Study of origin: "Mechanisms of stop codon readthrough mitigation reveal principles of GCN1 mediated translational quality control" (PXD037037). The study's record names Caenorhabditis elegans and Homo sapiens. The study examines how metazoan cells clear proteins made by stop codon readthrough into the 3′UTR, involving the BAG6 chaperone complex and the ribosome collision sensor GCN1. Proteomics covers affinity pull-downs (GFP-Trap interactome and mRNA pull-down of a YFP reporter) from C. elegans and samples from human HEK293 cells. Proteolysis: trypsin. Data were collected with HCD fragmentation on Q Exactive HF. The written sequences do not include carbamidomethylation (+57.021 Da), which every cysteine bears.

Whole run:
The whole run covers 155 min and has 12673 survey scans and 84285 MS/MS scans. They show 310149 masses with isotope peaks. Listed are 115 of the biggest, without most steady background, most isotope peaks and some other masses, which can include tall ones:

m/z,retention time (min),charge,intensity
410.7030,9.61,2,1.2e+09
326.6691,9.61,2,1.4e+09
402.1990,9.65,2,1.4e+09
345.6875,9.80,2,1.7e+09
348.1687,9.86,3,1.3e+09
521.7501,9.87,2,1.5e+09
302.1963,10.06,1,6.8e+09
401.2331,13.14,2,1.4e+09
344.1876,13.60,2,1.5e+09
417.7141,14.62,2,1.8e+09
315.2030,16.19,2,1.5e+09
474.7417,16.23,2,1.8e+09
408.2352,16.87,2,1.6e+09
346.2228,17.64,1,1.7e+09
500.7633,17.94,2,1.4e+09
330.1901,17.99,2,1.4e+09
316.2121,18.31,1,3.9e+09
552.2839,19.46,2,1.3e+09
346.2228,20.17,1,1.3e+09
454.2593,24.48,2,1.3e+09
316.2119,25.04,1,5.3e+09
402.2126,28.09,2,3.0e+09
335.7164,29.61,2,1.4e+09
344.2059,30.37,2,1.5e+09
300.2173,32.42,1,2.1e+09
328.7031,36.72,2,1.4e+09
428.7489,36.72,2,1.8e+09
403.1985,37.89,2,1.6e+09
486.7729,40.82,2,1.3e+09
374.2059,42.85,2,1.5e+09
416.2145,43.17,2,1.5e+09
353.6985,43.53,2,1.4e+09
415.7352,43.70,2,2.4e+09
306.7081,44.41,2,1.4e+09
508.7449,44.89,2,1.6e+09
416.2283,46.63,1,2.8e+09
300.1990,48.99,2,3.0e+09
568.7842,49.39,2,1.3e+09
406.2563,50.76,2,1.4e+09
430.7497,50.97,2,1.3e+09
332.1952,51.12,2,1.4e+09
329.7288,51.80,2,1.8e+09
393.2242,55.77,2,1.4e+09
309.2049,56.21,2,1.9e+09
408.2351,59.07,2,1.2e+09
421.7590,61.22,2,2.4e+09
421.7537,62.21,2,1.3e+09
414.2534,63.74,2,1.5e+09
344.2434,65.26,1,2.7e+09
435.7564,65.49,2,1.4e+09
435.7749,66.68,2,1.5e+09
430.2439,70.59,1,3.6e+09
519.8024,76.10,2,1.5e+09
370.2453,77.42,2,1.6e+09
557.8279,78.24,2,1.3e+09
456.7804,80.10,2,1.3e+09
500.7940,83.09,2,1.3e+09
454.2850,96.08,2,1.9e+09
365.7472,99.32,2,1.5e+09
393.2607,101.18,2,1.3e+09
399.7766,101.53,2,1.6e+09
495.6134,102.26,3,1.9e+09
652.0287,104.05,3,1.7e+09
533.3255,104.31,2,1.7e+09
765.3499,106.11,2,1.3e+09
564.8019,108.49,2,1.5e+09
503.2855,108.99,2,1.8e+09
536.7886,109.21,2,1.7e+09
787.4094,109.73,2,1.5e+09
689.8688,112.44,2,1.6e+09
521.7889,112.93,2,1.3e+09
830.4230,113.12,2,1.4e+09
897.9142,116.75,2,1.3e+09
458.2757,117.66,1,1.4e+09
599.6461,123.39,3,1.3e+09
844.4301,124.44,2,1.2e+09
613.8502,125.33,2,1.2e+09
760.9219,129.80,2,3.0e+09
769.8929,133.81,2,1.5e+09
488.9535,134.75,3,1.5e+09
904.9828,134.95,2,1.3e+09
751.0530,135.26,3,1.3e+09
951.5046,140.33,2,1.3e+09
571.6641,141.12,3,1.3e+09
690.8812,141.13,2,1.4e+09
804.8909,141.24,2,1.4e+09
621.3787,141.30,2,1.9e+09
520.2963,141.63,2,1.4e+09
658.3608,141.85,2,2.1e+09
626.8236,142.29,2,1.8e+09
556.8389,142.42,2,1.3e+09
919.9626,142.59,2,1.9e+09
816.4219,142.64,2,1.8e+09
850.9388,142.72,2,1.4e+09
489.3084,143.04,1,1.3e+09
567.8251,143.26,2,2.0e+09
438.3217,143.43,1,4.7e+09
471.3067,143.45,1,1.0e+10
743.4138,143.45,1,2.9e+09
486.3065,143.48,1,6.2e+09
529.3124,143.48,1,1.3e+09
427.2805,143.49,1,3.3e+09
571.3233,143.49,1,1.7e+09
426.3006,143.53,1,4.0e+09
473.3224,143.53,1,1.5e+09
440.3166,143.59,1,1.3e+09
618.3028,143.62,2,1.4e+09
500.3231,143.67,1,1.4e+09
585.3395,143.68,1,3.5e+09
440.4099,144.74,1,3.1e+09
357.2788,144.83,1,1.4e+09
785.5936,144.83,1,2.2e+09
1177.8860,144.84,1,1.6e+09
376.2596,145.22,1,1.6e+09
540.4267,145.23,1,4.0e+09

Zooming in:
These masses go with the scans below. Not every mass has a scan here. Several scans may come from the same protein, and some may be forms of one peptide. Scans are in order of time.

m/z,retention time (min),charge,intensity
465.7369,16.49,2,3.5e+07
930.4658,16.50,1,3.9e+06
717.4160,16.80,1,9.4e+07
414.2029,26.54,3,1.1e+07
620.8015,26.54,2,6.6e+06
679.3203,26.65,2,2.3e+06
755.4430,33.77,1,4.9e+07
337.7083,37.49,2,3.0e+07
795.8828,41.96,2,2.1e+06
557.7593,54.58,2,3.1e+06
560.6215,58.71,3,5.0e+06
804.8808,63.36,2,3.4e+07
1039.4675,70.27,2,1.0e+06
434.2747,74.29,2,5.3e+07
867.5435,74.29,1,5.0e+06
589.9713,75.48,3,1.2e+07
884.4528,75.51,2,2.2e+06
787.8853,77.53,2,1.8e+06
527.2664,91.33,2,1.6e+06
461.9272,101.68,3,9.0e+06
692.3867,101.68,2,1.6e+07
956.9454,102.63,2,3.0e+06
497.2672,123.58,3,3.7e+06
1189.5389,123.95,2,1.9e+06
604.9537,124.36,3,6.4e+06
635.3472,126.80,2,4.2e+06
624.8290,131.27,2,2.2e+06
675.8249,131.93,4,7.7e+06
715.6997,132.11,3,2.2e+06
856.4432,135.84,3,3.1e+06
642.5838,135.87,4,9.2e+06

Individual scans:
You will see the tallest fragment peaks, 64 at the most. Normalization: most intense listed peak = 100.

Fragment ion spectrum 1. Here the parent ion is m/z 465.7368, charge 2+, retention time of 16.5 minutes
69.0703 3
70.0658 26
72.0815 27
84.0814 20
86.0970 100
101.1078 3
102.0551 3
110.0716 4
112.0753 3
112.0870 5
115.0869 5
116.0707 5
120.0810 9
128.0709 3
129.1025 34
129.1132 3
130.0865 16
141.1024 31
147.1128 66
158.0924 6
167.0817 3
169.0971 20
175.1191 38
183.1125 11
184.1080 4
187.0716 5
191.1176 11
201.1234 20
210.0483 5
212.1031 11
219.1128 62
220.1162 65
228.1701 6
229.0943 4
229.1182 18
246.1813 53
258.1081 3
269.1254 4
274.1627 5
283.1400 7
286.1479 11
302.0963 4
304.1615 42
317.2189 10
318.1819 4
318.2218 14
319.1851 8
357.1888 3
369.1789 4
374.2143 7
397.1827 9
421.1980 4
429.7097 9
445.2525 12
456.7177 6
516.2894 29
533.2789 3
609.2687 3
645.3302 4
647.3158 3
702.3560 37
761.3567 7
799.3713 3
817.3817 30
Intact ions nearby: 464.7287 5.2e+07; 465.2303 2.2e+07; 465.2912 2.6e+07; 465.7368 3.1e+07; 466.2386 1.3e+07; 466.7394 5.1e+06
Annotation: immonium L/I = 86.0970, immonium E = 102.0551, immonium R-NH3 = 112.0870, immonium R = 129.1132, y1-NH3 = 158.0924, y1 = 175.1191, a2 = 201.1234, b2 = 229.1182, int. GEA = 258.1081, y2-NH3 = 286.1479, int. DGE = 302.0963, y3-NH3 = 357.1888, y3 = 374.2143, y4 = 445.2525, y5 = 516.2894, y6 = 645.3302, y7 = 702.3560, y8-H2O = 799.3713, y8 = 817.3817
Proposed sequence: IDGEAAAQR, almost certain
From: OCIA domain-containing protein (CELE_F48C1.6, O01572)

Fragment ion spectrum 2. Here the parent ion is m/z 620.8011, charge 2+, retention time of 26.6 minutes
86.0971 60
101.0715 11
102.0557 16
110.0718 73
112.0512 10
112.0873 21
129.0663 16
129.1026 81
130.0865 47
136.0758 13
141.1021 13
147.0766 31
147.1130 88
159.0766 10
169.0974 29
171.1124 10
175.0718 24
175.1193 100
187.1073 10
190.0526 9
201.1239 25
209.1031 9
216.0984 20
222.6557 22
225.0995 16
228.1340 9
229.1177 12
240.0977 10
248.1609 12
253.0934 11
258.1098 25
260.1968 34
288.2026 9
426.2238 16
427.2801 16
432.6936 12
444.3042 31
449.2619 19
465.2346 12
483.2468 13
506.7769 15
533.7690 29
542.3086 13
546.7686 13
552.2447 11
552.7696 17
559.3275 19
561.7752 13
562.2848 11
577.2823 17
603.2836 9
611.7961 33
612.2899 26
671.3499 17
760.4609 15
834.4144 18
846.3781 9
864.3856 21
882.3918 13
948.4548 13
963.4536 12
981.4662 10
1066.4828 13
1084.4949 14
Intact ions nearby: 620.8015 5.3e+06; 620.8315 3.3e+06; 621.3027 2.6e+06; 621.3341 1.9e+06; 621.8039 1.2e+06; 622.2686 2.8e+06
Annotation: immonium L/I = 86.0971, immonium E = 102.0557, immonium R-NH3 = 112.0873, immonium Y = 136.0758, a2 = 147.0766, b2 = 175.0718, y1 = 175.1193, b3-H2O = 258.1098, y6 2+ = 426.2238, y3-NH3 = 427.2801, y3 = 444.3042, y7 2+ = 483.2468, y8 2+ = 533.7690, y4-NH3 = 542.3086, y4 = 559.3275, y9 2+ = 577.2823, p-H2O 2+ = 611.7961, p-NH3 2+ = 612.2899, y5-NH3 = 671.3499, y6-NH3 = 834.4144, y7-NH3 = 948.4548, b9 = 1066.4828
Proposed sequence: SSTNYEDIRR, almost certain
From: OCIA domain-containing protein (CELE_F48C1.6, O01572)
Apparently also in the isolation window: VEDHAQTTVIK, charge 2, m/z 620.83; its peaks: y1 = 147.1130, b2 = 229.1177, y2 = 260.1968, b5 = 552.2447, y7 = 760.4609, b8 = 882.3918, b9 = 981.4662

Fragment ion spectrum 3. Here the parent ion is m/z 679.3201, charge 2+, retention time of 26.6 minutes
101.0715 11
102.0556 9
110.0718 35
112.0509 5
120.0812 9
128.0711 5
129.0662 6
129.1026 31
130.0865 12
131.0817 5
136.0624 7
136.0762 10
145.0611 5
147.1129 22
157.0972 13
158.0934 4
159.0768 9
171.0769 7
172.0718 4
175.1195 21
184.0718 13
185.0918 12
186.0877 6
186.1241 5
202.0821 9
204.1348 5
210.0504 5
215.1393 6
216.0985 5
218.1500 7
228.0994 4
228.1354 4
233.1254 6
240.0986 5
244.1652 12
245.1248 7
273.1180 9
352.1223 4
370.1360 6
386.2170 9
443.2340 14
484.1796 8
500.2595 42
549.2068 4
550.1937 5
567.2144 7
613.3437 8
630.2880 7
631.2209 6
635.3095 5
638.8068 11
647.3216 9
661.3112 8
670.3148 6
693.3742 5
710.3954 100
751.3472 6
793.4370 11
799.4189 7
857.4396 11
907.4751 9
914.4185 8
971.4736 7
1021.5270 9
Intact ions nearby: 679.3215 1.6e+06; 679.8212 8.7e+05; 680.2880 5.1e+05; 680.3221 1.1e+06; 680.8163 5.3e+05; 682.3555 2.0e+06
Annotation: int. GA-CO = 101.0715, int. GA = 129.0662, b2 = 145.0611, y1-NH3 = 158.0934, y1 = 175.1195, b3-H2O = 184.0718, int. AN = 186.0877, b3 = 202.0821, int. SGA = 216.0985, int. LGG = 228.1354, a4 = 245.1248, b4 = 273.1180, b5-NH3 = 370.1360, y3 = 386.2170, y4 = 443.2340, b6-NH3 = 484.1796, y5 = 500.2595, y6 = 613.3437, b7-NH3 = 631.2209, p-CH4SO 2+ = 647.3216, p-H2O 2+ = 670.3148, y7-NH3 = 693.3742, y7 = 710.3954, y8-CH4SO = 793.4370, y8 = 857.4396, y9-CH4SO = 907.4751, y9 = 971.4736, y10-CH4SO = 1021.5270
Proposed sequence: GSGANNM[Oxidation]PLGGPNR, almost certain
From: RRM domain-containing protein (rnp-5, Q21155)

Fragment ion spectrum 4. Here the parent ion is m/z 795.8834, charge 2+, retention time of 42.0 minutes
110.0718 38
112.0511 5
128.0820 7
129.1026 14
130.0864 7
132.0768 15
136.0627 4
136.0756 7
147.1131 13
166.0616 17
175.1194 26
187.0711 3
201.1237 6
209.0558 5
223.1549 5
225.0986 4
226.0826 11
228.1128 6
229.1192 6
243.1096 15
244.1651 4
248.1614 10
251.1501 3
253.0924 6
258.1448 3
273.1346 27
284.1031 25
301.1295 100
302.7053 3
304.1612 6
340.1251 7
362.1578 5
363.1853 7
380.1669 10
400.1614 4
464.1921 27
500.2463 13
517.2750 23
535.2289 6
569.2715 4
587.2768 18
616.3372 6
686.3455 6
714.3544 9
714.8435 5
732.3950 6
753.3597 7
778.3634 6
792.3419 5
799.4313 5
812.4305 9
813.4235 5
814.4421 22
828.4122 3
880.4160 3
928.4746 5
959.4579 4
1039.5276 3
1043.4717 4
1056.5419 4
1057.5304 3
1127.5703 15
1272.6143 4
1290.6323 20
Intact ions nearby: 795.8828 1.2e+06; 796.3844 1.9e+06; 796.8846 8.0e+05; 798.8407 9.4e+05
Annotation: immonium H = 110.0718, y1-H2O = 129.1026, y1-NH3 = 130.0864, immonium Y = 136.0756, y1 = 147.1131, int. SH = 225.0986, y2 = 248.1614, int. HD = 253.0924, a2 = 273.1346, b2 = 301.1295, int. SHD = 340.1251, y3 = 363.1853, b3 = 464.1921, y4 = 500.2463, b4 = 535.2289, y5-H2O = 569.2715, y5 = 587.2768, y6 = 686.3455, y12 2+ = 714.3544, b6 = 792.3419, y7 = 799.4313, y8 = 928.4746, y9 = 1056.5419, y10 = 1127.5703, y11-H2O = 1272.6143, y11 = 1290.6323
Proposed sequence: YHYAQELVSHDTK, almost certain
From: 60S ribosomal export protein NMD3 (CELE_T25G3.3, Q22792)

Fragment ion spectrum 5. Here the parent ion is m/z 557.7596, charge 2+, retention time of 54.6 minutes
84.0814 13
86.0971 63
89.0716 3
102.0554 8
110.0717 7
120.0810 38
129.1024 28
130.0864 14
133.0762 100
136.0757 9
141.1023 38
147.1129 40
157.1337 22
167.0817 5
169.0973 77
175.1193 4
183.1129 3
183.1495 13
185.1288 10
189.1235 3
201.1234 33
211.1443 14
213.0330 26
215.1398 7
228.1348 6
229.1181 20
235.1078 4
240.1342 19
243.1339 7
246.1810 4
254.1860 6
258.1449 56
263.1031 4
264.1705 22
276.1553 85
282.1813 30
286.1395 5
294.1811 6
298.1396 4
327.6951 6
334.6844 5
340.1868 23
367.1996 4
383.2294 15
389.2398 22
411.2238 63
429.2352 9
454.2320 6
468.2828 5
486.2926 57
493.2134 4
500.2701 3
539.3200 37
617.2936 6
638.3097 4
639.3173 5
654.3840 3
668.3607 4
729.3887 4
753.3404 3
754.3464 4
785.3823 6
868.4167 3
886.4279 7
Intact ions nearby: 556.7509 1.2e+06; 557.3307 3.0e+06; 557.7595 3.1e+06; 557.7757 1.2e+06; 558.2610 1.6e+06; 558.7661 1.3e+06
Annotation: no assignments
Proposed sequence: no reliable match

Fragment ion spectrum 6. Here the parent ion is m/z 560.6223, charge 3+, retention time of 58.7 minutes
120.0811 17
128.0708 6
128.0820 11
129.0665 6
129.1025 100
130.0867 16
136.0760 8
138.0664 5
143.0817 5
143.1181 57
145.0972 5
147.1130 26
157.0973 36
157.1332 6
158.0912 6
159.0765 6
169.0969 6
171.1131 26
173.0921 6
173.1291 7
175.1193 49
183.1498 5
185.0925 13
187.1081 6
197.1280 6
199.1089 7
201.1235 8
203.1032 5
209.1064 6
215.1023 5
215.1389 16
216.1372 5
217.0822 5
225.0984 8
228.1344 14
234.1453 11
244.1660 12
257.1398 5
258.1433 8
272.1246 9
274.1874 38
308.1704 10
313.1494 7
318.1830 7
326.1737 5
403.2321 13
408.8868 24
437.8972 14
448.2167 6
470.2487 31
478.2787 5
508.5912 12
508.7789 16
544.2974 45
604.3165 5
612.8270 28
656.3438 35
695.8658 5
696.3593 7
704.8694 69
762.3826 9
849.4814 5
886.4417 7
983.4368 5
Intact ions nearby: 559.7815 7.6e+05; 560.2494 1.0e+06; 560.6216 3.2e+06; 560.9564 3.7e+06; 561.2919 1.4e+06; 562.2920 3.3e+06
Annotation: int. GA = 129.0665, a2 = 129.1025, b2 = 157.0973, y1-NH3 = 158.0912, int. TG = 159.0765, y1 = 175.1193, int. PS = 185.0925, int. VD-CO = 187.1081, int. IT-H2O = 197.1280, int. VD = 215.1023, int. IT = 215.1389, int. SH = 225.0984, b3 = 272.1246, y2 = 274.1874, y3 = 403.2321, y13 3+ = 470.2487, y14 3+ = 508.5912, y9 2+ = 508.7789, y10 2+ = 544.2974, y11-NH3 2+ = 604.3165, y11 2+ = 612.8270, y12 2+ = 656.3438, y13-H2O 2+ = 695.8658, y13-NH3 2+ = 696.3593, y13 2+ = 704.8694, y14 2+ = 762.3826, y8-NH3 = 886.4417
Proposed sequence: GVDPSHAITGARDEVR, almost certain
From: Dihydrolipoyllysine-residue succinyltransferase component of 2-oxoglutarate dehydrogenase complex, mitochondrial (dlst-1, O45148)

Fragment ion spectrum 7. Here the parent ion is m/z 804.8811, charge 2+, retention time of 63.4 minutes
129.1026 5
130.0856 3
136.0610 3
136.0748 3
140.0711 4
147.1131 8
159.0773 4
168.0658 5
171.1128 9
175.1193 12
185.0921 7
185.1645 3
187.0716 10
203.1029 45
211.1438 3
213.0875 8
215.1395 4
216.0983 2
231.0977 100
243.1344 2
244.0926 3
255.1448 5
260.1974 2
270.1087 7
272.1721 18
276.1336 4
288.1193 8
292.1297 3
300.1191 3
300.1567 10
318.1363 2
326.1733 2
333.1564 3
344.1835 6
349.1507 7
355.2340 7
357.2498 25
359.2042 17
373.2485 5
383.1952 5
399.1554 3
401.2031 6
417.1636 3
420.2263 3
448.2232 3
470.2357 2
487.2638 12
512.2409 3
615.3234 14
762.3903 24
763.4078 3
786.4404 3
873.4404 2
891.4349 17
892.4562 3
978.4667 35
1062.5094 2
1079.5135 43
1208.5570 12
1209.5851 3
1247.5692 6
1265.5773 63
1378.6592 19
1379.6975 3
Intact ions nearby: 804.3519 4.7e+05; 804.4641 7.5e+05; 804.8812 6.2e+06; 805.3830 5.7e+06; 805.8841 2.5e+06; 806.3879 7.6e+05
Annotation: int. GE-CO = 159.0773, int. IG = 171.1128, y1 = 175.1193, int. SP = 185.0921, int. GE = 187.0716, a2 = 203.1029, b2-H2O = 213.0875, int. EI-CO = 215.1395, int. QS = 216.0983, b2 = 231.0977, int. EI = 243.1344, y2-NH3 = 255.1448, int. GET-H2O = 270.1087, y2 = 272.1721, int. FQ = 276.1336, int. GET = 288.1193, int. EIG = 300.1567, b3-H2O = 326.1733, b3 = 344.1835, y3 = 359.2042, b4-H2O = 383.1952, b4 = 401.2031, y4-NH3 = 470.2357, y4 = 487.2638, b5-H2O = 512.2409, y5 = 615.3234, y6 = 762.3903, y7 = 891.4349, y8 = 978.4667, y9 = 1079.5135, y10 = 1208.5570, y11-H2O = 1247.5692, y11 = 1265.5773, y12 = 1378.6592
Proposed sequence: TEIGETSEFQQSPR, almost certain
From: OCIA domain-containing protein (CELE_F48C1.6, O01572)

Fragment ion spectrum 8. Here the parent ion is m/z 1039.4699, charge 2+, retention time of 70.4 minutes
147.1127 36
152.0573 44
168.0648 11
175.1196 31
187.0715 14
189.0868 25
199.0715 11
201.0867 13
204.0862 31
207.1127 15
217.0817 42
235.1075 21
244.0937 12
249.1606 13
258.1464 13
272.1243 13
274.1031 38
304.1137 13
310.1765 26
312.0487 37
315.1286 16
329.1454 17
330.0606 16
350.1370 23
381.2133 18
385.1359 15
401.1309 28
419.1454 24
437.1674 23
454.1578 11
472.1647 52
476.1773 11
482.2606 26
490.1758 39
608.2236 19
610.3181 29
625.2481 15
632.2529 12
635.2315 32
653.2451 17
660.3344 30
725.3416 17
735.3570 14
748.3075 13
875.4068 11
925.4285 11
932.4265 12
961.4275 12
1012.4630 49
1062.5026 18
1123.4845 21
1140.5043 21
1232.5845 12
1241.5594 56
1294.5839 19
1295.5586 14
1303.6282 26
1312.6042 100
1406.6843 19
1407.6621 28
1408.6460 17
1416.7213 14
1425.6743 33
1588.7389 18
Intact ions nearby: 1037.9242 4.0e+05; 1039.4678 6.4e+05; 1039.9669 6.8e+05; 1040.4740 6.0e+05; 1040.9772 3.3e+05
Annotation: y1 = 147.1127, int. DA = 187.0715, a2 = 189.0868, b2-H2O = 199.0715, int. EA = 201.0867, int. AY-CO = 207.1127, b2 = 217.0817, int. AY = 235.1075, int. DQ = 244.0937, int. SDA = 274.1031, b3 = 304.1137, y2 = 310.1765, int. ADQ = 315.1286, int. DAY = 350.1370, y3 = 381.2133, b4-H2O = 401.1309, b4 = 419.1454, int. SDAY = 437.1674, b5-H2O = 472.1647, y4 = 482.2606, b5 = 490.1758, y5 = 610.3181, a6 = 625.2481, b6-H2O = 635.2315, b6 = 653.2451, y6 = 725.3416, b7-H2O = 748.3075, y8 = 925.4285, y9 = 1012.4630, y10-NH3 = 1123.4845, y10 = 1140.5043, y11 = 1241.5594, y12-H2O = 1294.5839, y12-NH3 = 1295.5586, y12 = 1312.6042, y13-H2O = 1407.6621, y13-NH3 = 1408.6460, y13 = 1425.6743, y14 = 1588.7389
Proposed sequence: SESDAYIATQSEADQTAYK, almost certain
From: Secreted protein (spig-1, Q19615)

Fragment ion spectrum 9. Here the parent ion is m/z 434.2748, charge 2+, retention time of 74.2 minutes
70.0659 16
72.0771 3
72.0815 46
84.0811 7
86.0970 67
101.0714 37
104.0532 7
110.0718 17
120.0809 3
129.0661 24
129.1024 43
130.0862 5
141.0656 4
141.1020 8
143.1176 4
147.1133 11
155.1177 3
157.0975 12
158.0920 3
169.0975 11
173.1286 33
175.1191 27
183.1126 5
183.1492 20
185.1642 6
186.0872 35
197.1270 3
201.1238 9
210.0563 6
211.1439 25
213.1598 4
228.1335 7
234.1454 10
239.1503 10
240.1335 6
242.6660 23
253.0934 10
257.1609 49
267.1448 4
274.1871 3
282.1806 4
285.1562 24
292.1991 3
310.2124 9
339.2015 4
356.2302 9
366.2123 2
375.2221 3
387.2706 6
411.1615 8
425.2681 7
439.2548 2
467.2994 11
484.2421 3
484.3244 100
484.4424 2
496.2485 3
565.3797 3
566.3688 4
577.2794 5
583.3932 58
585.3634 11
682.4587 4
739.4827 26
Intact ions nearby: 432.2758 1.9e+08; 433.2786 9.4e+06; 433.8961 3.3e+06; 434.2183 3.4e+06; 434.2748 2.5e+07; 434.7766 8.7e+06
Annotation: immonium P = 70.0659, immonium V = 72.0815, immonium L/I = 86.0970, a2 = 101.0714, b2 = 129.0661, int. GV-CO = 129.1024, int. GV = 157.0975, a3 = 158.0920, y1 = 175.1191, int. PL-CO = 183.1492, int. LV-CO = 185.1642, b3 = 186.0872, int. VP = 197.1270, int. PL = 211.1439, int. LV = 213.1598, int. AGV = 228.1335, y4 2+ = 242.6660, y2-NH3 = 257.1609, b4-H2O = 267.1448, y2 = 274.1871, b4 = 285.1562, y5 2+ = 292.1991, int. VPL = 310.2124, b5-H2O = 366.2123, y3 = 387.2706, p-H2O 2+ = 425.2681, y4-NH3 = 467.2994, y4 = 484.3244, y5-NH3 = 566.3688, y5 = 583.3932, y6 = 682.4587, y7 = 739.4827
Proposed sequence: GAGVVPLVR, almost certain
From: OCIA domain-containing protein (CELE_F48C1.6, O01572)

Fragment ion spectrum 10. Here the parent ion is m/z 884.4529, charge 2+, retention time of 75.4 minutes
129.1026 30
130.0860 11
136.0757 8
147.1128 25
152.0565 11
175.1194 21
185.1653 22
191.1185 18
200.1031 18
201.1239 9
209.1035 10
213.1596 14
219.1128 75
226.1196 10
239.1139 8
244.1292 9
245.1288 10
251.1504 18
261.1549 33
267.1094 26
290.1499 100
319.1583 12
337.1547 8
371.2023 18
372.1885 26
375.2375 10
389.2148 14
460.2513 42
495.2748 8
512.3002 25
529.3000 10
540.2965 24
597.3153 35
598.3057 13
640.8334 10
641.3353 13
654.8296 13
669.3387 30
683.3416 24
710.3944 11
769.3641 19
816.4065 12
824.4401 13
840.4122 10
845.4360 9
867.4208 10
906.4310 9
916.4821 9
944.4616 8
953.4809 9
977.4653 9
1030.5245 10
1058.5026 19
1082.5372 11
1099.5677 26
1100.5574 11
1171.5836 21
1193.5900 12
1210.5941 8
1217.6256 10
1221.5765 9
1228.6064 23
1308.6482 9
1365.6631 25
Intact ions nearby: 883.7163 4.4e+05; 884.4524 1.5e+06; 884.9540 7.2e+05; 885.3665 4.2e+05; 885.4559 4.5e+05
Annotation: y1-H2O = 129.1026, y1-NH3 = 130.0860, y1 = 147.1128, a2 = 191.1185, int. AQ = 200.1031, int. HA = 209.1035, b2 = 219.1128, int. HE-CO = 239.1139, y2-NH3 = 244.1292, int. LH = 251.1504, y2 = 261.1549, int. HE = 267.1094, b3 = 290.1499, y3-H2O = 371.2023, y3-NH3 = 372.1885, y3 = 389.2148, y4 = 460.2513, a5 = 512.3002, b5 = 540.2965, y5 = 597.3153, b11 2+ = 654.8296, b6 = 669.3387, y11 2+ = 683.3416, y6 = 710.3944, b7 = 816.4065, y7 = 824.4401, b8 = 944.4616, b9 = 1058.5026, y9-NH3 = 1082.5372, y9 = 1099.5677, b10 = 1171.5836, y10-H2O = 1210.5941, y10 = 1228.6064, b11 = 1308.6482, y11 = 1365.6631
Proposed sequence: FAALHEFQNLHAQNK, almost certain
From: Glycogen [starch] synthase (gsy-1, Q9U2D9)

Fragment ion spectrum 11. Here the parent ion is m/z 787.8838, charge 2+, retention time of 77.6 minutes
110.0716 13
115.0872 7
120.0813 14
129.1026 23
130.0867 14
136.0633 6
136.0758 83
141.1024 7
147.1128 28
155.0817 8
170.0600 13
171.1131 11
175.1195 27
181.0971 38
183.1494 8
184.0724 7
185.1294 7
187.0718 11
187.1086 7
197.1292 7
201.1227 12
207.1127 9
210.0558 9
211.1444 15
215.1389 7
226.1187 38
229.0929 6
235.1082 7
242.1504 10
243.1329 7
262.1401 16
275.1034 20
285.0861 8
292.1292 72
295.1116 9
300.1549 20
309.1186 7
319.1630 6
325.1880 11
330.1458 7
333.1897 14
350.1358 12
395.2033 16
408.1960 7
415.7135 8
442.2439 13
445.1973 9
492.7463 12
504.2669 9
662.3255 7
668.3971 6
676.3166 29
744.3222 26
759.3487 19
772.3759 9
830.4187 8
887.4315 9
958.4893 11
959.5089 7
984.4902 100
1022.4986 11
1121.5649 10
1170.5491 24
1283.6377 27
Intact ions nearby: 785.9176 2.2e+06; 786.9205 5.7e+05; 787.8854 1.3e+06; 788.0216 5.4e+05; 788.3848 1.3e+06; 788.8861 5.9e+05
Annotation: immonium Y = 136.0758, y1 = 175.1195, int. GPA = 226.1187, b2-NH3 = 275.1034, b2 = 292.1292, int. LGE = 300.1549, y8 2+ = 415.7135, y4 = 442.2439, y10 2+ = 492.7463, y6 = 662.3255, y8 = 830.4187, y9 = 887.4315, y10 = 984.4902, y12 = 1170.5491, y13 = 1283.6377
Proposed sequence: YQLGEPGPAGYP[Oxidation]GPR, more likely than not
From: Nematode cuticle collagen N-terminal domain-containing protein (col-111, Q9GYI3), if the peptide is right

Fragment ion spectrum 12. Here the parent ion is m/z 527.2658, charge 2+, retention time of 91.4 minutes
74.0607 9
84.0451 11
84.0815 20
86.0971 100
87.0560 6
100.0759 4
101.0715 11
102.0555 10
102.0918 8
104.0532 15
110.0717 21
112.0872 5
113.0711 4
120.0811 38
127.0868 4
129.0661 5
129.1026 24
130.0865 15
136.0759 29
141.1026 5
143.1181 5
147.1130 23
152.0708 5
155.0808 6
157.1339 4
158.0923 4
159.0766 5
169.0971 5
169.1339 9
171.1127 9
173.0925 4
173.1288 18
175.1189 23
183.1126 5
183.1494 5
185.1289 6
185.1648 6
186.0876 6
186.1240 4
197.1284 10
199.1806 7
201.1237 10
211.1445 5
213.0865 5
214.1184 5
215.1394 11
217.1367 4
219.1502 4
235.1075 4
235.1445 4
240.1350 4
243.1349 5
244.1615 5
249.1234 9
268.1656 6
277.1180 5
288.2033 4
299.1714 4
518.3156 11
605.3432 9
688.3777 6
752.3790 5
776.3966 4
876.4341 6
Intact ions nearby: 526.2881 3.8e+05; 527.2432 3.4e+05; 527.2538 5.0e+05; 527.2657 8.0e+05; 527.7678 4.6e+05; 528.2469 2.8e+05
Annotation: immonium L/I = 86.0971, immonium M = 104.0532, immonium R-NH3 = 112.0872, immonium F = 120.0811, a2 = 143.1181, y1-NH3 = 158.0923, b2 = 171.1127, y1 = 175.1189, y4 = 518.3156, y5 = 605.3432, y6-CH4SO = 688.3777, y6 = 752.3790
Proposed sequence: LGMM[Oxidation]SPFVR, almost certain
From: Dihydrolipoyllysine-residue succinyltransferase component of 2-oxoglutarate dehydrogenase complex, mitochondrial (dlst-1, O45148)

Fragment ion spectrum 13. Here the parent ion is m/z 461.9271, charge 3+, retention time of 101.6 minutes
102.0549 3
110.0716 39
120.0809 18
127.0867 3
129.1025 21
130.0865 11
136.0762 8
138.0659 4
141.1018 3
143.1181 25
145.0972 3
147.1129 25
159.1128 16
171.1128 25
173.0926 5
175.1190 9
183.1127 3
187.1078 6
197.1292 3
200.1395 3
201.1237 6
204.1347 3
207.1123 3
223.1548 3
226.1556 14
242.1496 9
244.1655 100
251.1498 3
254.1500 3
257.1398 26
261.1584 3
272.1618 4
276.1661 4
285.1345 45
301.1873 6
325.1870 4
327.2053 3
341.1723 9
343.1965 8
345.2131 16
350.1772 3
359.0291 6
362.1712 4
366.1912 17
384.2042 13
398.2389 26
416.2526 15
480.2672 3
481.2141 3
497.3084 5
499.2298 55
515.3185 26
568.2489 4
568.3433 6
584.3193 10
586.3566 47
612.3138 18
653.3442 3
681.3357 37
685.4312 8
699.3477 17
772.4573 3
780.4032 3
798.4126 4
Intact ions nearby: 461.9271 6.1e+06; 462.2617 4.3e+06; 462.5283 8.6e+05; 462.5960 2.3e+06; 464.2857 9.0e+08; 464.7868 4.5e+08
Annotation: immonium H = 110.0716, immonium F = 120.0809, y1-H2O = 129.1025, y1-NH3 = 130.0865, int. VA-CO = 143.1181, int. AT-CO = 145.0972, y1 = 147.1129, int. SV-CO = 159.1128, int. VA = 171.1128, int. AT = 173.0926, int. IS-H2O = 183.1127, int. SV = 187.1078, int. IS = 201.1237, y2-H2O = 226.1556, int. AVA = 242.1496, y2 = 244.1655, int. VAT-H2O = 254.1500, a2 = 257.1398, int. VAT = 272.1618, b2 = 285.1345, y3-H2O = 327.2053, b6-H2O 2+ = 341.1723, int. AVAT = 343.1965, y3 = 345.2131, b6 2+ = 350.1772, int. FVD = 362.1712, b3-H2O = 366.1912, b3 = 384.2042, y4-H2O = 398.2389, y4 = 416.2526, y5-H2O = 497.3084, b4 = 499.2298, y5 = 515.3185, y6-H2O = 568.3433, a5 = 584.3193, y6 = 586.3566, b5 = 612.3138, b6-H2O = 681.3357, y7 = 685.4312, b6 = 699.3477, y8 = 772.4573, b7-H2O = 780.4032, b7 = 798.4126
Proposed sequence: HFVDISVAVATPK, almost certain
From: Dihydrolipoyllysine-residue succinyltransferase component of 2-oxoglutarate dehydrogenase complex, mitochondrial (dlst-1, O45148)

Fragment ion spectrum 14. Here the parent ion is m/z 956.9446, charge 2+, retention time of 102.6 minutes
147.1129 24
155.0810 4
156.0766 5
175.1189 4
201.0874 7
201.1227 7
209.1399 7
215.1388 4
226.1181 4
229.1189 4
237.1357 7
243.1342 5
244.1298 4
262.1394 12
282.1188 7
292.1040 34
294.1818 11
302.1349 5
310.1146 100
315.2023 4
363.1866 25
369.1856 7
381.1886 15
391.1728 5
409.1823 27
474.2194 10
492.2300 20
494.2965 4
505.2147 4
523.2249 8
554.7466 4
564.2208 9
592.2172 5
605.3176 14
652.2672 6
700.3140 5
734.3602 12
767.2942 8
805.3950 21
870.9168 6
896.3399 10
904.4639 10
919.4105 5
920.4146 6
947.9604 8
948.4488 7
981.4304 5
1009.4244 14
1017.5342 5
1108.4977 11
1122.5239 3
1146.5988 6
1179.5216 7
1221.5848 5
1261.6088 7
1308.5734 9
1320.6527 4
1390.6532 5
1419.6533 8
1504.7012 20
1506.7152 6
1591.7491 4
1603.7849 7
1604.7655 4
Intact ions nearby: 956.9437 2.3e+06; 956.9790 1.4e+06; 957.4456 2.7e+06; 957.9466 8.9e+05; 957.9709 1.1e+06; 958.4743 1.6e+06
Annotation: y1 = 147.1129, int. AE = 201.0874, int. HV-CO = 209.1399, int. EL-CO = 215.1388, int. HV = 237.1357, int. EL = 243.1342, y2-H2O = 244.1298, y2 = 262.1394, a3 = 282.1188, b3-H2O = 292.1040, b3 = 310.1146, y3 = 363.1866, a4 = 381.1886, b4-H2O = 391.1728, b4 = 409.1823, y4-H2O = 474.2194, y4 = 492.2300, b9 2+ = 505.2147, b5 = 523.2249, b10 2+ = 554.7466, y5 = 605.3176, b6 = 652.2672, y6 = 734.3602, b7 = 767.2942, y7 = 805.3950, y15 2+ = 870.9168, b8 = 896.3399, y8 = 904.4639, a9 = 981.4304, b9 = 1009.4244, y9 = 1017.5342, b10 = 1108.4977, y10 = 1146.5988, b11 = 1179.5216, y11 = 1261.6088, b12 = 1308.5734, y12 = 1390.6532, y13 = 1504.7012, y14 = 1603.7849
Proposed sequence: GDHVNEDELVAEIETDK, almost certain
From: Dihydrolipoyllysine-residue succinyltransferase component of 2-oxoglutarate dehydrogenase complex, mitochondrial (dlst-1, O45148)

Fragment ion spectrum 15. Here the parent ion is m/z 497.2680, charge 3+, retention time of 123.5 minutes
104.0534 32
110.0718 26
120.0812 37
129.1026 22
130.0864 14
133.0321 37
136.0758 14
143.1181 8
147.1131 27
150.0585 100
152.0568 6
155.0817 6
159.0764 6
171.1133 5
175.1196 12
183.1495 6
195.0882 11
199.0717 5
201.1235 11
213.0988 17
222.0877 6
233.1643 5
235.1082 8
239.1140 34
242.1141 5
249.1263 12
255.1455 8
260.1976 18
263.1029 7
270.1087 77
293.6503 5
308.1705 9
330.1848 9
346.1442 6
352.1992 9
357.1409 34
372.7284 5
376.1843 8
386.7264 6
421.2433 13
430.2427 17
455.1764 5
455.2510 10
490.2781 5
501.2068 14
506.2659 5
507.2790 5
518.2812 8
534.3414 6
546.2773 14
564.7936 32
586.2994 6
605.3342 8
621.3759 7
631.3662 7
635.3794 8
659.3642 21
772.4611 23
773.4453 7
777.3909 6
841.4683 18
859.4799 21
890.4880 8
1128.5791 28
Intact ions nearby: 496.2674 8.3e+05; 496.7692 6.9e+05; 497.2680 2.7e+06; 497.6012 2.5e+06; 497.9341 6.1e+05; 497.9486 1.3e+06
Annotation: immonium M = 104.0534, immonium H = 110.0718, int. IG-CO = 143.1181, y1 = 150.0585, int. PG = 155.0817, int. IG = 171.1133, int. GH = 195.0882, int. LS = 201.1235, b2 = 239.1140, int. SPG = 242.1141, y2 = 249.1263, int. PGD = 270.1087, int. HIG = 308.1705, b6 2+ = 330.1848, b3 = 352.1992, int. SPGD = 357.1409, b7 2+ = 386.7264, b8 2+ = 430.2427, b10 2+ = 507.2790, a5 = 518.2812, b5 = 546.2773, b11 2+ = 564.7936, a6 = 631.3662, b6 = 659.3642, b8-H2O = 841.4683, b8 = 859.4799, b11 = 1128.5791
Proposed sequence: THIGHLLSPGDLVM, almost certain
From: 60S ribosomal export protein NMD3 (CELE_T25G3.3, Q22792)

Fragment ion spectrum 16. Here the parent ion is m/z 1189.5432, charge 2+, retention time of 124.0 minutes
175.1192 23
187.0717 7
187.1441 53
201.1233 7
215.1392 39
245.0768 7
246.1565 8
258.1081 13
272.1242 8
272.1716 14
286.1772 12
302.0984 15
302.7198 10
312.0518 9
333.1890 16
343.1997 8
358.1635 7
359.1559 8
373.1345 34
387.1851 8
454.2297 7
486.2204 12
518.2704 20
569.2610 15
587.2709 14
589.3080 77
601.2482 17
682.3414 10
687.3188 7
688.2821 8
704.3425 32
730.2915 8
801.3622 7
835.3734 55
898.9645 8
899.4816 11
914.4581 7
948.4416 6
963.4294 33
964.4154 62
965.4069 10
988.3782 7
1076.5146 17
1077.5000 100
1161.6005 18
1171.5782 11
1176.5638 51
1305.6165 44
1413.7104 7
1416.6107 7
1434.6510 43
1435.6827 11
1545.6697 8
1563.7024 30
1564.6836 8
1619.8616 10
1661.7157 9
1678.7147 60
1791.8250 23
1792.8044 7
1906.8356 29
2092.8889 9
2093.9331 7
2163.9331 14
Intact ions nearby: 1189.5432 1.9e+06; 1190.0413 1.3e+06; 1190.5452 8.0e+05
Annotation: y1 = 175.1192, int. GE = 187.0717, a2 = 187.1441, b2 = 215.1392, int. ED = 245.0768, y2 = 246.1565, int. AGE = 258.1081, b3 = 286.1772, int. GED = 302.0984, y3 = 333.1890, b4 = 343.1997, int. EDL = 358.1635, int. AGED = 373.1345, b5-H2O = 454.2297, y5 = 518.2704, b6-H2O = 569.2610, b6 = 587.2709, y6 = 589.3080, b7-H2O = 682.3414, y7-NH3 = 687.3188, y7 = 704.3425, y8 = 835.3734, y9 = 964.4154, y10 = 1077.5000, y11 = 1176.5638, y12 = 1305.6165, y13 = 1434.6510, y14-H2O = 1545.6697, y14 = 1563.7024, y15-NH3 = 1661.7157, y15 = 1678.7147, y16 = 1791.8250, y17 = 1906.8356, y19 = 2092.8889, y20 = 2163.9331
Proposed sequence: TIAGEDLDEEEVLEMDAGQSAR, almost certain
From: Glycogen [starch] synthase (gsy-1, Q9U2D9)

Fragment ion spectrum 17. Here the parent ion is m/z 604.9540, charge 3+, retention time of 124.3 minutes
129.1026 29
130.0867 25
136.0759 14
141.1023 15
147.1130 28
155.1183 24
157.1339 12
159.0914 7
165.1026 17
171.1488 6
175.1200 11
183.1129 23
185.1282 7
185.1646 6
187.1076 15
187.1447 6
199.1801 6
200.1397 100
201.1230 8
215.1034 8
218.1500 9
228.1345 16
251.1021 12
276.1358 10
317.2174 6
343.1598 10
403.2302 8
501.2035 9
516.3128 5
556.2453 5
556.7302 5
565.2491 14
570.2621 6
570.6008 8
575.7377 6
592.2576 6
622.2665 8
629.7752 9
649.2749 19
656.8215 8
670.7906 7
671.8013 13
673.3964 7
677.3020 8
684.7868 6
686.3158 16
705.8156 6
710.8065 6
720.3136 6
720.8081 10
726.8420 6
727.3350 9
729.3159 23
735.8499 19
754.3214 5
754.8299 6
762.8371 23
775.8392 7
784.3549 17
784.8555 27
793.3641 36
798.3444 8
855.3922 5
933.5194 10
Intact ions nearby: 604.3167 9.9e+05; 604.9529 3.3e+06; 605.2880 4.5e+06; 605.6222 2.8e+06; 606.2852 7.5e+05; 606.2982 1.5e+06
Annotation: y1 = 175.1200, a2 = 200.1397, b2 = 228.1345, b10-H2O 2+ = 556.2453, b10 2+ = 565.2491, b12 2+ = 677.3020, b13 2+ = 726.8420, b14-NH3 2+ = 775.8392, b14 2+ = 784.3549, y14-NH3 2+ = 784.8555, y14 2+ = 793.3641
Proposed sequence: NLGRPDQNM[Oxidation]SHSVDAR, less likely; YGREDATM[Oxidation]EDIVQAAK, less likely
From: DNA topoisomerase (top-3b, H1UBJ9), if the peptide is right

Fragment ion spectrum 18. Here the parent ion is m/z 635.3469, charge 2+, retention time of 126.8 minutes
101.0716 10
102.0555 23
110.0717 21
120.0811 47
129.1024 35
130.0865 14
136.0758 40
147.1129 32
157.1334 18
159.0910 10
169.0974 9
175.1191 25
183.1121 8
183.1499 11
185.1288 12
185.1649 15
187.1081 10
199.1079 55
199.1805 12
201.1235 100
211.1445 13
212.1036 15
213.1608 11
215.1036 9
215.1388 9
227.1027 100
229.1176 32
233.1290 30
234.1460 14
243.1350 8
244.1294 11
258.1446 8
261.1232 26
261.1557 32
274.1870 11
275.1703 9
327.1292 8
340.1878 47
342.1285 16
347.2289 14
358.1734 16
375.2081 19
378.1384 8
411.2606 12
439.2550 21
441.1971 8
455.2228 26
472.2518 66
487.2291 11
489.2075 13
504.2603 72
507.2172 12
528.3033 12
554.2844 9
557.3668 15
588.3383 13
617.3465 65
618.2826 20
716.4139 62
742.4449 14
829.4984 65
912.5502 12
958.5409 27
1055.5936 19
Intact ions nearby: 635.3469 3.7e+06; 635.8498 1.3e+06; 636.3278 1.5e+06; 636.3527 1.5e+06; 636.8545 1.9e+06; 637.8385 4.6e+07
Annotation: immonium E = 102.0555, y1 = 175.1191, a2 = 187.1081, b2 = 215.1036, int. PEL = 340.1878, int. DPE = 342.1285, int. VLPT = 411.2606, int. PELV = 439.2550, b4 = 441.1971, y4-NH3 = 487.2291, y4 = 504.2603, y9 2+ = 528.3033, b5 = 554.2844, y5 = 617.3465, y6 = 716.4139, y7 = 829.4984, y8 = 958.5409, y9 = 1055.5936
Proposed sequence: VDPELVLPTMR, almost certain
From: DNA topoisomerase (top-3b, H1UBJ9)

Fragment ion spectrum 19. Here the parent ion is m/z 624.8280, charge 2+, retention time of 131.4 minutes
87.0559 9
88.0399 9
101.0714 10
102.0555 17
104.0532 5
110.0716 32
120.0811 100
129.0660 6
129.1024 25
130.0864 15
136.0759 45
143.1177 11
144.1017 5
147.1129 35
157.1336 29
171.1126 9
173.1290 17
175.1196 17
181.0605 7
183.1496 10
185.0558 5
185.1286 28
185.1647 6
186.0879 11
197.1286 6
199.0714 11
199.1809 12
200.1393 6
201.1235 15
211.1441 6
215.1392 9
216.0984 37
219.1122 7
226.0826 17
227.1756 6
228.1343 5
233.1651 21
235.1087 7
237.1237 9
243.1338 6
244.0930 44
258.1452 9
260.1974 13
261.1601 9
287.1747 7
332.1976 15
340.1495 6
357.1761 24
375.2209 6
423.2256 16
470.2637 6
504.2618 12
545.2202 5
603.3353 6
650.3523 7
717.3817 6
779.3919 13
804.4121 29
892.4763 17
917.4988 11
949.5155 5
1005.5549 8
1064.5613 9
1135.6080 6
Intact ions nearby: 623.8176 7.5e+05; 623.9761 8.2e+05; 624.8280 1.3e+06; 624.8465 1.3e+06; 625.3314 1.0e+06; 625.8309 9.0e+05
Annotation: a1 = 87.0559, immonium E = 102.0555, immonium F = 120.0811, y1-H2O = 129.1024, y1-NH3 = 130.0864, y1 = 147.1129, a2 = 216.0984, b2-H2O = 226.0826, b2 = 244.0930, y2-H2O = 258.1452, b3-NH3 = 340.1495, b3 = 357.1761, y3 = 423.2256, b4 = 470.2637, y5 = 650.3523, y6 = 779.3919, y7 = 892.4763, y8 = 1005.5549
Proposed sequence: NELLENIFEK, almost certain
From: Homeobox domain-containing protein (ceh-100, Q7K714)
Apparently also in the isolation window: LAFLSNVEDLK, charge 2, m/z 624.85; its peaks: b2 = 185.1286, y2 = 260.1974, b3 = 332.1976, y3 = 375.2209, y5 = 603.3353, y6 = 717.3817, y7 = 804.4121, y8 = 917.4988, y9 = 1064.5613

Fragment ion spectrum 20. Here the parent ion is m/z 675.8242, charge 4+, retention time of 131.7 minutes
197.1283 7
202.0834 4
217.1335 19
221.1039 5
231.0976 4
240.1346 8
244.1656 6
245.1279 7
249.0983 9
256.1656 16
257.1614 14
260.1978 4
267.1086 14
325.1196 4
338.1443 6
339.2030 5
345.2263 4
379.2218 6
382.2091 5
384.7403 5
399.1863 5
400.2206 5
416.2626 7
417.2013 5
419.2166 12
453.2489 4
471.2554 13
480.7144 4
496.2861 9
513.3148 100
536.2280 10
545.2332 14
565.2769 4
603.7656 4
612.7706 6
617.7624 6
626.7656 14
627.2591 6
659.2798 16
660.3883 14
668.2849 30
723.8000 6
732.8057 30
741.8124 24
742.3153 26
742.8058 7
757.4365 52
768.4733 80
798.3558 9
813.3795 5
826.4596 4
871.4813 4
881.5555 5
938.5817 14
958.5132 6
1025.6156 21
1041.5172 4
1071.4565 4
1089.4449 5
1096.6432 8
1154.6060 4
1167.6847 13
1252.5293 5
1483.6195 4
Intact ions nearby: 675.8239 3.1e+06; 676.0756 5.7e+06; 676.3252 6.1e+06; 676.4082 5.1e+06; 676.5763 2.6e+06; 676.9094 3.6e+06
Annotation: int. SN = 202.0834, int. PF-CO = 217.1335, int. TE = 231.0976, int. PAA = 240.1346, int. PF = 245.1279, b2-H2O = 249.0983, y5 2+ = 257.1614, b2 = 267.1086, b3 = 338.1443, int. PAAV = 339.2030, y3 = 345.2263, y7 2+ = 379.2218, y4 = 416.2626, b8 2+ = 480.7144, y5-NH3 = 496.2861, y5 = 513.3148, b9-H2O 2+ = 536.2280, b9 2+ = 545.2332, b5 = 565.2769, b10-H2O 2+ = 617.7624, b10 2+ = 626.7656, y6 = 660.3883, b11-H2O 2+ = 668.2849, b12-H2O 2+ = 732.8057, b12 2+ = 741.8124, b12 2+ isotope = 742.3153, y7 = 757.4365, b13 2+ = 798.3558, y8 = 871.4813, y9 = 958.5132, b9-H2O = 1071.4565, b10 = 1252.5293
Proposed sequence: EHAVQHEEEYTELFSNPFPAAVR, almost certain
From: Propionyl-CoA carboxylase beta chain, mitochondrial (pccb-1, Q20676)

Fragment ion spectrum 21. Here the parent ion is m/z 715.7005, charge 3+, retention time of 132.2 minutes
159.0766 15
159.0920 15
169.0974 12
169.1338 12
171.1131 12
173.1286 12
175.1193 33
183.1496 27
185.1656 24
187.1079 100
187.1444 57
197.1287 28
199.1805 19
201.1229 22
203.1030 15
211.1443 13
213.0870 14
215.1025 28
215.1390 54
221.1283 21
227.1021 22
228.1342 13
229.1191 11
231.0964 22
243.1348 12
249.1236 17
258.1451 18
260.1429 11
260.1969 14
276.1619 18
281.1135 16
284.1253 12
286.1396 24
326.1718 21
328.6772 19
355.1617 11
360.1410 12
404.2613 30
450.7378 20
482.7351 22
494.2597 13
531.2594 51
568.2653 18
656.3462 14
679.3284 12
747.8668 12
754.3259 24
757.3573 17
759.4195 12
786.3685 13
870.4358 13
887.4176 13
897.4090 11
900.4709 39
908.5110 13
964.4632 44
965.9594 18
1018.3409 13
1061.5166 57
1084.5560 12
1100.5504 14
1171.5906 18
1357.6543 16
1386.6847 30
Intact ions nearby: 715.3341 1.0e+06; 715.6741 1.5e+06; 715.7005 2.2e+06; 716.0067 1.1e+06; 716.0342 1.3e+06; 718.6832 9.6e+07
Annotation: a2 = 187.1444, b2-H2O = 197.1287, y3 2+ = 203.1030, b2 = 215.1390, y2-H2O = 258.1451, int. IGD = 286.1396, int. PEV = 326.1718, y8 2+ = 482.7351, int. PPIAD = 494.2597, y9 2+ = 531.2594, y4 = 568.2653, y6 = 754.3259, b7 = 759.4195, y8 = 964.4632, y9 = 1061.5166, b10 = 1084.5560, y12 = 1386.6847
Proposed sequence: ITIGDMKPEVPPIADYEEK, highly likely
From: Abnormal embryogenesis protein 30 (emb-30, P34441)

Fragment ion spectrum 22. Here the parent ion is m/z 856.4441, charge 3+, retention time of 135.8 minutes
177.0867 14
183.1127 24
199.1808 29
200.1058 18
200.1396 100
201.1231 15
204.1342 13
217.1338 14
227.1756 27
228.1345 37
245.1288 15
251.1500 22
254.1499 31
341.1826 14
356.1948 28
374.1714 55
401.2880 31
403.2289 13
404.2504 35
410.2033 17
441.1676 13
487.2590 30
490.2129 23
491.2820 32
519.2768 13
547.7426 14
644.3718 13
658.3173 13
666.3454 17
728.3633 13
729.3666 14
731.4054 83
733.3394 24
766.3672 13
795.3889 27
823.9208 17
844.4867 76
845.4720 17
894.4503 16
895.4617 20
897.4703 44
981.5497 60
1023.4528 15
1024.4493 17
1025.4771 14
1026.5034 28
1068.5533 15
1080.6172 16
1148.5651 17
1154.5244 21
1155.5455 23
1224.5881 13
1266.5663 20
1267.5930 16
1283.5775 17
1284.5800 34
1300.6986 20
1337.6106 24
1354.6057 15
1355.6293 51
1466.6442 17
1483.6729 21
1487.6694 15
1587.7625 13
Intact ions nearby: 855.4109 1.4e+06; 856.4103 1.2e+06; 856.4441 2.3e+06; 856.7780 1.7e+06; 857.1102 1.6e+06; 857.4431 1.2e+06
Annotation: b3-H2O = 254.1499, y3 = 401.2880, y9 2+ = 491.2820, y6 = 644.3718, y7 = 731.4054, y8 = 844.4867, y16 2+ = 897.4703, y9 = 981.5497, b9-NH3 = 1023.4528, b9-NH3 isotope = 1024.4493, b19 2+ = 1026.5034, y19 2+ = 1068.5533, y10 = 1080.6172, y20 2+ = 1148.5651, b10 = 1154.5244, b11 = 1267.5930, y12 = 1300.6986, b13 = 1487.6694
Proposed sequence: GTICTQIHENLGYVHLSAGDLLR, almost certain
From: UMP-CMP kinase 1 (C29F7.3, O17622)
Apparently also in the isolation window: NIQAEEMVEFDSGIK, charge 2, m/z 855.41; its peaks: b2 = 228.1345, b3 = 356.1948, y4 = 404.2504, y5 = 519.2768, y6 = 666.3454, y7 = 795.3889, y8 = 894.4503, y11 = 1283.5775

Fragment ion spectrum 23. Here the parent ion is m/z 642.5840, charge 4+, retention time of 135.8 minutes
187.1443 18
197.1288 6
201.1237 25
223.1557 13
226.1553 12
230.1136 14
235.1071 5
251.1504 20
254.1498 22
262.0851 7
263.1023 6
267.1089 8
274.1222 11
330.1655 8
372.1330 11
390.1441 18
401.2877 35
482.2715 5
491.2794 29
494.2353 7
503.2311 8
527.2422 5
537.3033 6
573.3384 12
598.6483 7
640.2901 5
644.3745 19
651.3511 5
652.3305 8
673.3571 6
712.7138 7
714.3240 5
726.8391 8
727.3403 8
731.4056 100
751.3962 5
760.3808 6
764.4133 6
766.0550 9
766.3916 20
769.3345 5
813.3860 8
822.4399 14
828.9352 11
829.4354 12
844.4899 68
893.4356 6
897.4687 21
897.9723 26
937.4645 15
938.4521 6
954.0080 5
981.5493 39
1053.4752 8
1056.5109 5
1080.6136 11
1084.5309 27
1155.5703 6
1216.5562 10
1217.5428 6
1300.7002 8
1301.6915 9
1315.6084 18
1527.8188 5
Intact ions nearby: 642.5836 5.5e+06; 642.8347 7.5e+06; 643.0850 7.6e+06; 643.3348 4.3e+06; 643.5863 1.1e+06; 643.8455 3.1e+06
The same neutral mass as scan 22, at another charge and at about the same time. Shared peaks include scan 22's y6, y7, y8, y9, y9 2+, y10, y12 and y16 2+.
Annotation: int. IH-CO = 223.1557, int. TQ = 230.1136, int. IH = 251.1504, b3-H2O = 254.1498, int. CT = 262.0851, int. HE = 267.1089, int. IC = 274.1222, int. CTQ-H2O = 372.1330, int. CTQ = 390.1441, y3 = 401.2877, y9-H2O 2+ = 482.2715, y9 2+ = 491.2794, int. IHEN = 494.2353, int. ICTQ = 503.2311, y5 = 573.3384, y16 3+ = 598.6483, y6 = 644.3745, y19 3+ = 712.7138, y7 = 731.4056, y14 2+ = 764.4133, y20 3+ = 766.0550, y20 3+ isotope = 766.3916, y15 2+ = 828.9352, y15 2+ isotope = 829.4354, y8 = 844.4899, b8-H2O = 893.4356, y16 2+ = 897.4687, y16 2+ isotope = 897.9723, y17 2+ = 954.0080, y9 = 981.5493, y10 = 1080.6136, y12 = 1300.7002, y14 = 1527.8188
Proposed sequence: GTICTQIHENLGYVHLSAGDLLR, almost certain
From: UMP-CMP kinase 1 (C29F7.3, O17622)
Apparently also in the isolation window: TVFDAVDNYLK, charge 2, m/z 642.83; its peaks: b2 = 201.1237, y4 = 537.3033, y5 = 652.3305, y6 = 751.3962, y7 = 822.4399, y8 = 937.4645, y9 = 1084.5309

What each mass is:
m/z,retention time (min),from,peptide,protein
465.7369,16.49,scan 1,IDGEAAAQR,OCIA domain-containing protein (O01572)
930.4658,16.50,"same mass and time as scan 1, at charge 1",IDGEAAAQR,OCIA domain-containing protein (O01572)
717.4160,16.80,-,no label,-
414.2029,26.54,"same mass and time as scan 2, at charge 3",SSTNYEDIRR,OCIA domain-containing protein (O01572)
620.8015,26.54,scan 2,SSTNYEDIRR,OCIA domain-containing protein (O01572)
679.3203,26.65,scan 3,GSGANNM[Oxidation]PLGGPNR,rnp-5
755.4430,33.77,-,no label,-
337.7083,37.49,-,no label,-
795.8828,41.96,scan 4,YHYAQELVSHDTK,60S ribosomal export protein NMD3 (Q22792)
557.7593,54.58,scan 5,no label,-
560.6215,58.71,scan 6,GVDPSHAITGARDEVR,dlst-1
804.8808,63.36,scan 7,TEIGETSEFQQSPR,OCIA domain-containing protein (O01572)
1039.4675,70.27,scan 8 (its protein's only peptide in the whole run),SESDAYIATQSEADQTAYK,spig-1 (rests on one peptide)
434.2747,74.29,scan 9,GAGVVPLVR,OCIA domain-containing protein (O01572)
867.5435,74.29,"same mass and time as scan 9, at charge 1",GAGVVPLVR,OCIA domain-containing protein (O01572)
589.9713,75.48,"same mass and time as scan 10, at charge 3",FAALHEFQNLHAQNK,gsy-1
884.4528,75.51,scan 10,FAALHEFQNLHAQNK,gsy-1
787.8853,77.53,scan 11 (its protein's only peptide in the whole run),YQLGEPGPAGYP[Oxidation]GPR (uncertain),"col-111, if the peptide is right (rests on one peptide)"
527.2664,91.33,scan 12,LGMM[Oxidation]SPFVR,dlst-1
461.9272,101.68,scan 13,HFVDISVAVATPK,dlst-1
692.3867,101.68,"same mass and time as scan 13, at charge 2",HFVDISVAVATPK,dlst-1
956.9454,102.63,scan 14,GDHVNEDELVAEIETDK,dlst-1
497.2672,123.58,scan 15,THIGHLLSPGDLVM,60S ribosomal export protein NMD3 (Q22792)
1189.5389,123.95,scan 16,TIAGEDLDEEEVLEMDAGQSAR,gsy-1
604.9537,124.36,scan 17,NLGRPDQNM[Oxidation]SHSVDAR (only a guess),"top-3b, if the peptide is right"
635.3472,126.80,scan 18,VDPELVLPTMR,top-3b
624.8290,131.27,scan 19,NELLENIFEK,ceh-100
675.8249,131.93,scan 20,EHAVQHEEEYTELFSNPFPAAVR,pccb-1
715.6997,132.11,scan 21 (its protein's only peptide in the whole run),ITIGDMKPEVPPIADYEEK,emb-30 (rests on one peptide)
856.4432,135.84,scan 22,GTICTQIHENLGYVHLSAGDLLR,C29F7.3
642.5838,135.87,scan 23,GTICTQIHENLGYVHLSAGDLLR,C29F7.3

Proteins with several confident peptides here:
- Scans 1, 2, 7 and 9: 4 peptides of OCIA domain-containing protein (CELE_F48C1.6, O01572). These scans cover residues 129-138, 142-159 and 192-205 of its 245 residues.
- Scans 4 and 15: 2 peptides of 60S ribosomal export protein NMD3 (CELE_T25G3.3, Q22792). These scans cover residues 218-230 and 363-376 of its 513 residues.
- Scans 6, 12, 13 and 14: 4 peptides of Dihydrolipoyllysine-residue succinyltransferase component of 2-oxoglutarate dehydrogenase complex, mitochondrial (dlst-1, O45148). These scans cover residues 87-103, 221-236, 290-298 and 323-335 of its 463 residues.
- Scans 10 and 16: 2 peptides of Glycogen [starch] synthase (gsy-1, Q9U2D9). These scans cover residues 19-40 and 305-319 of its 672 residues.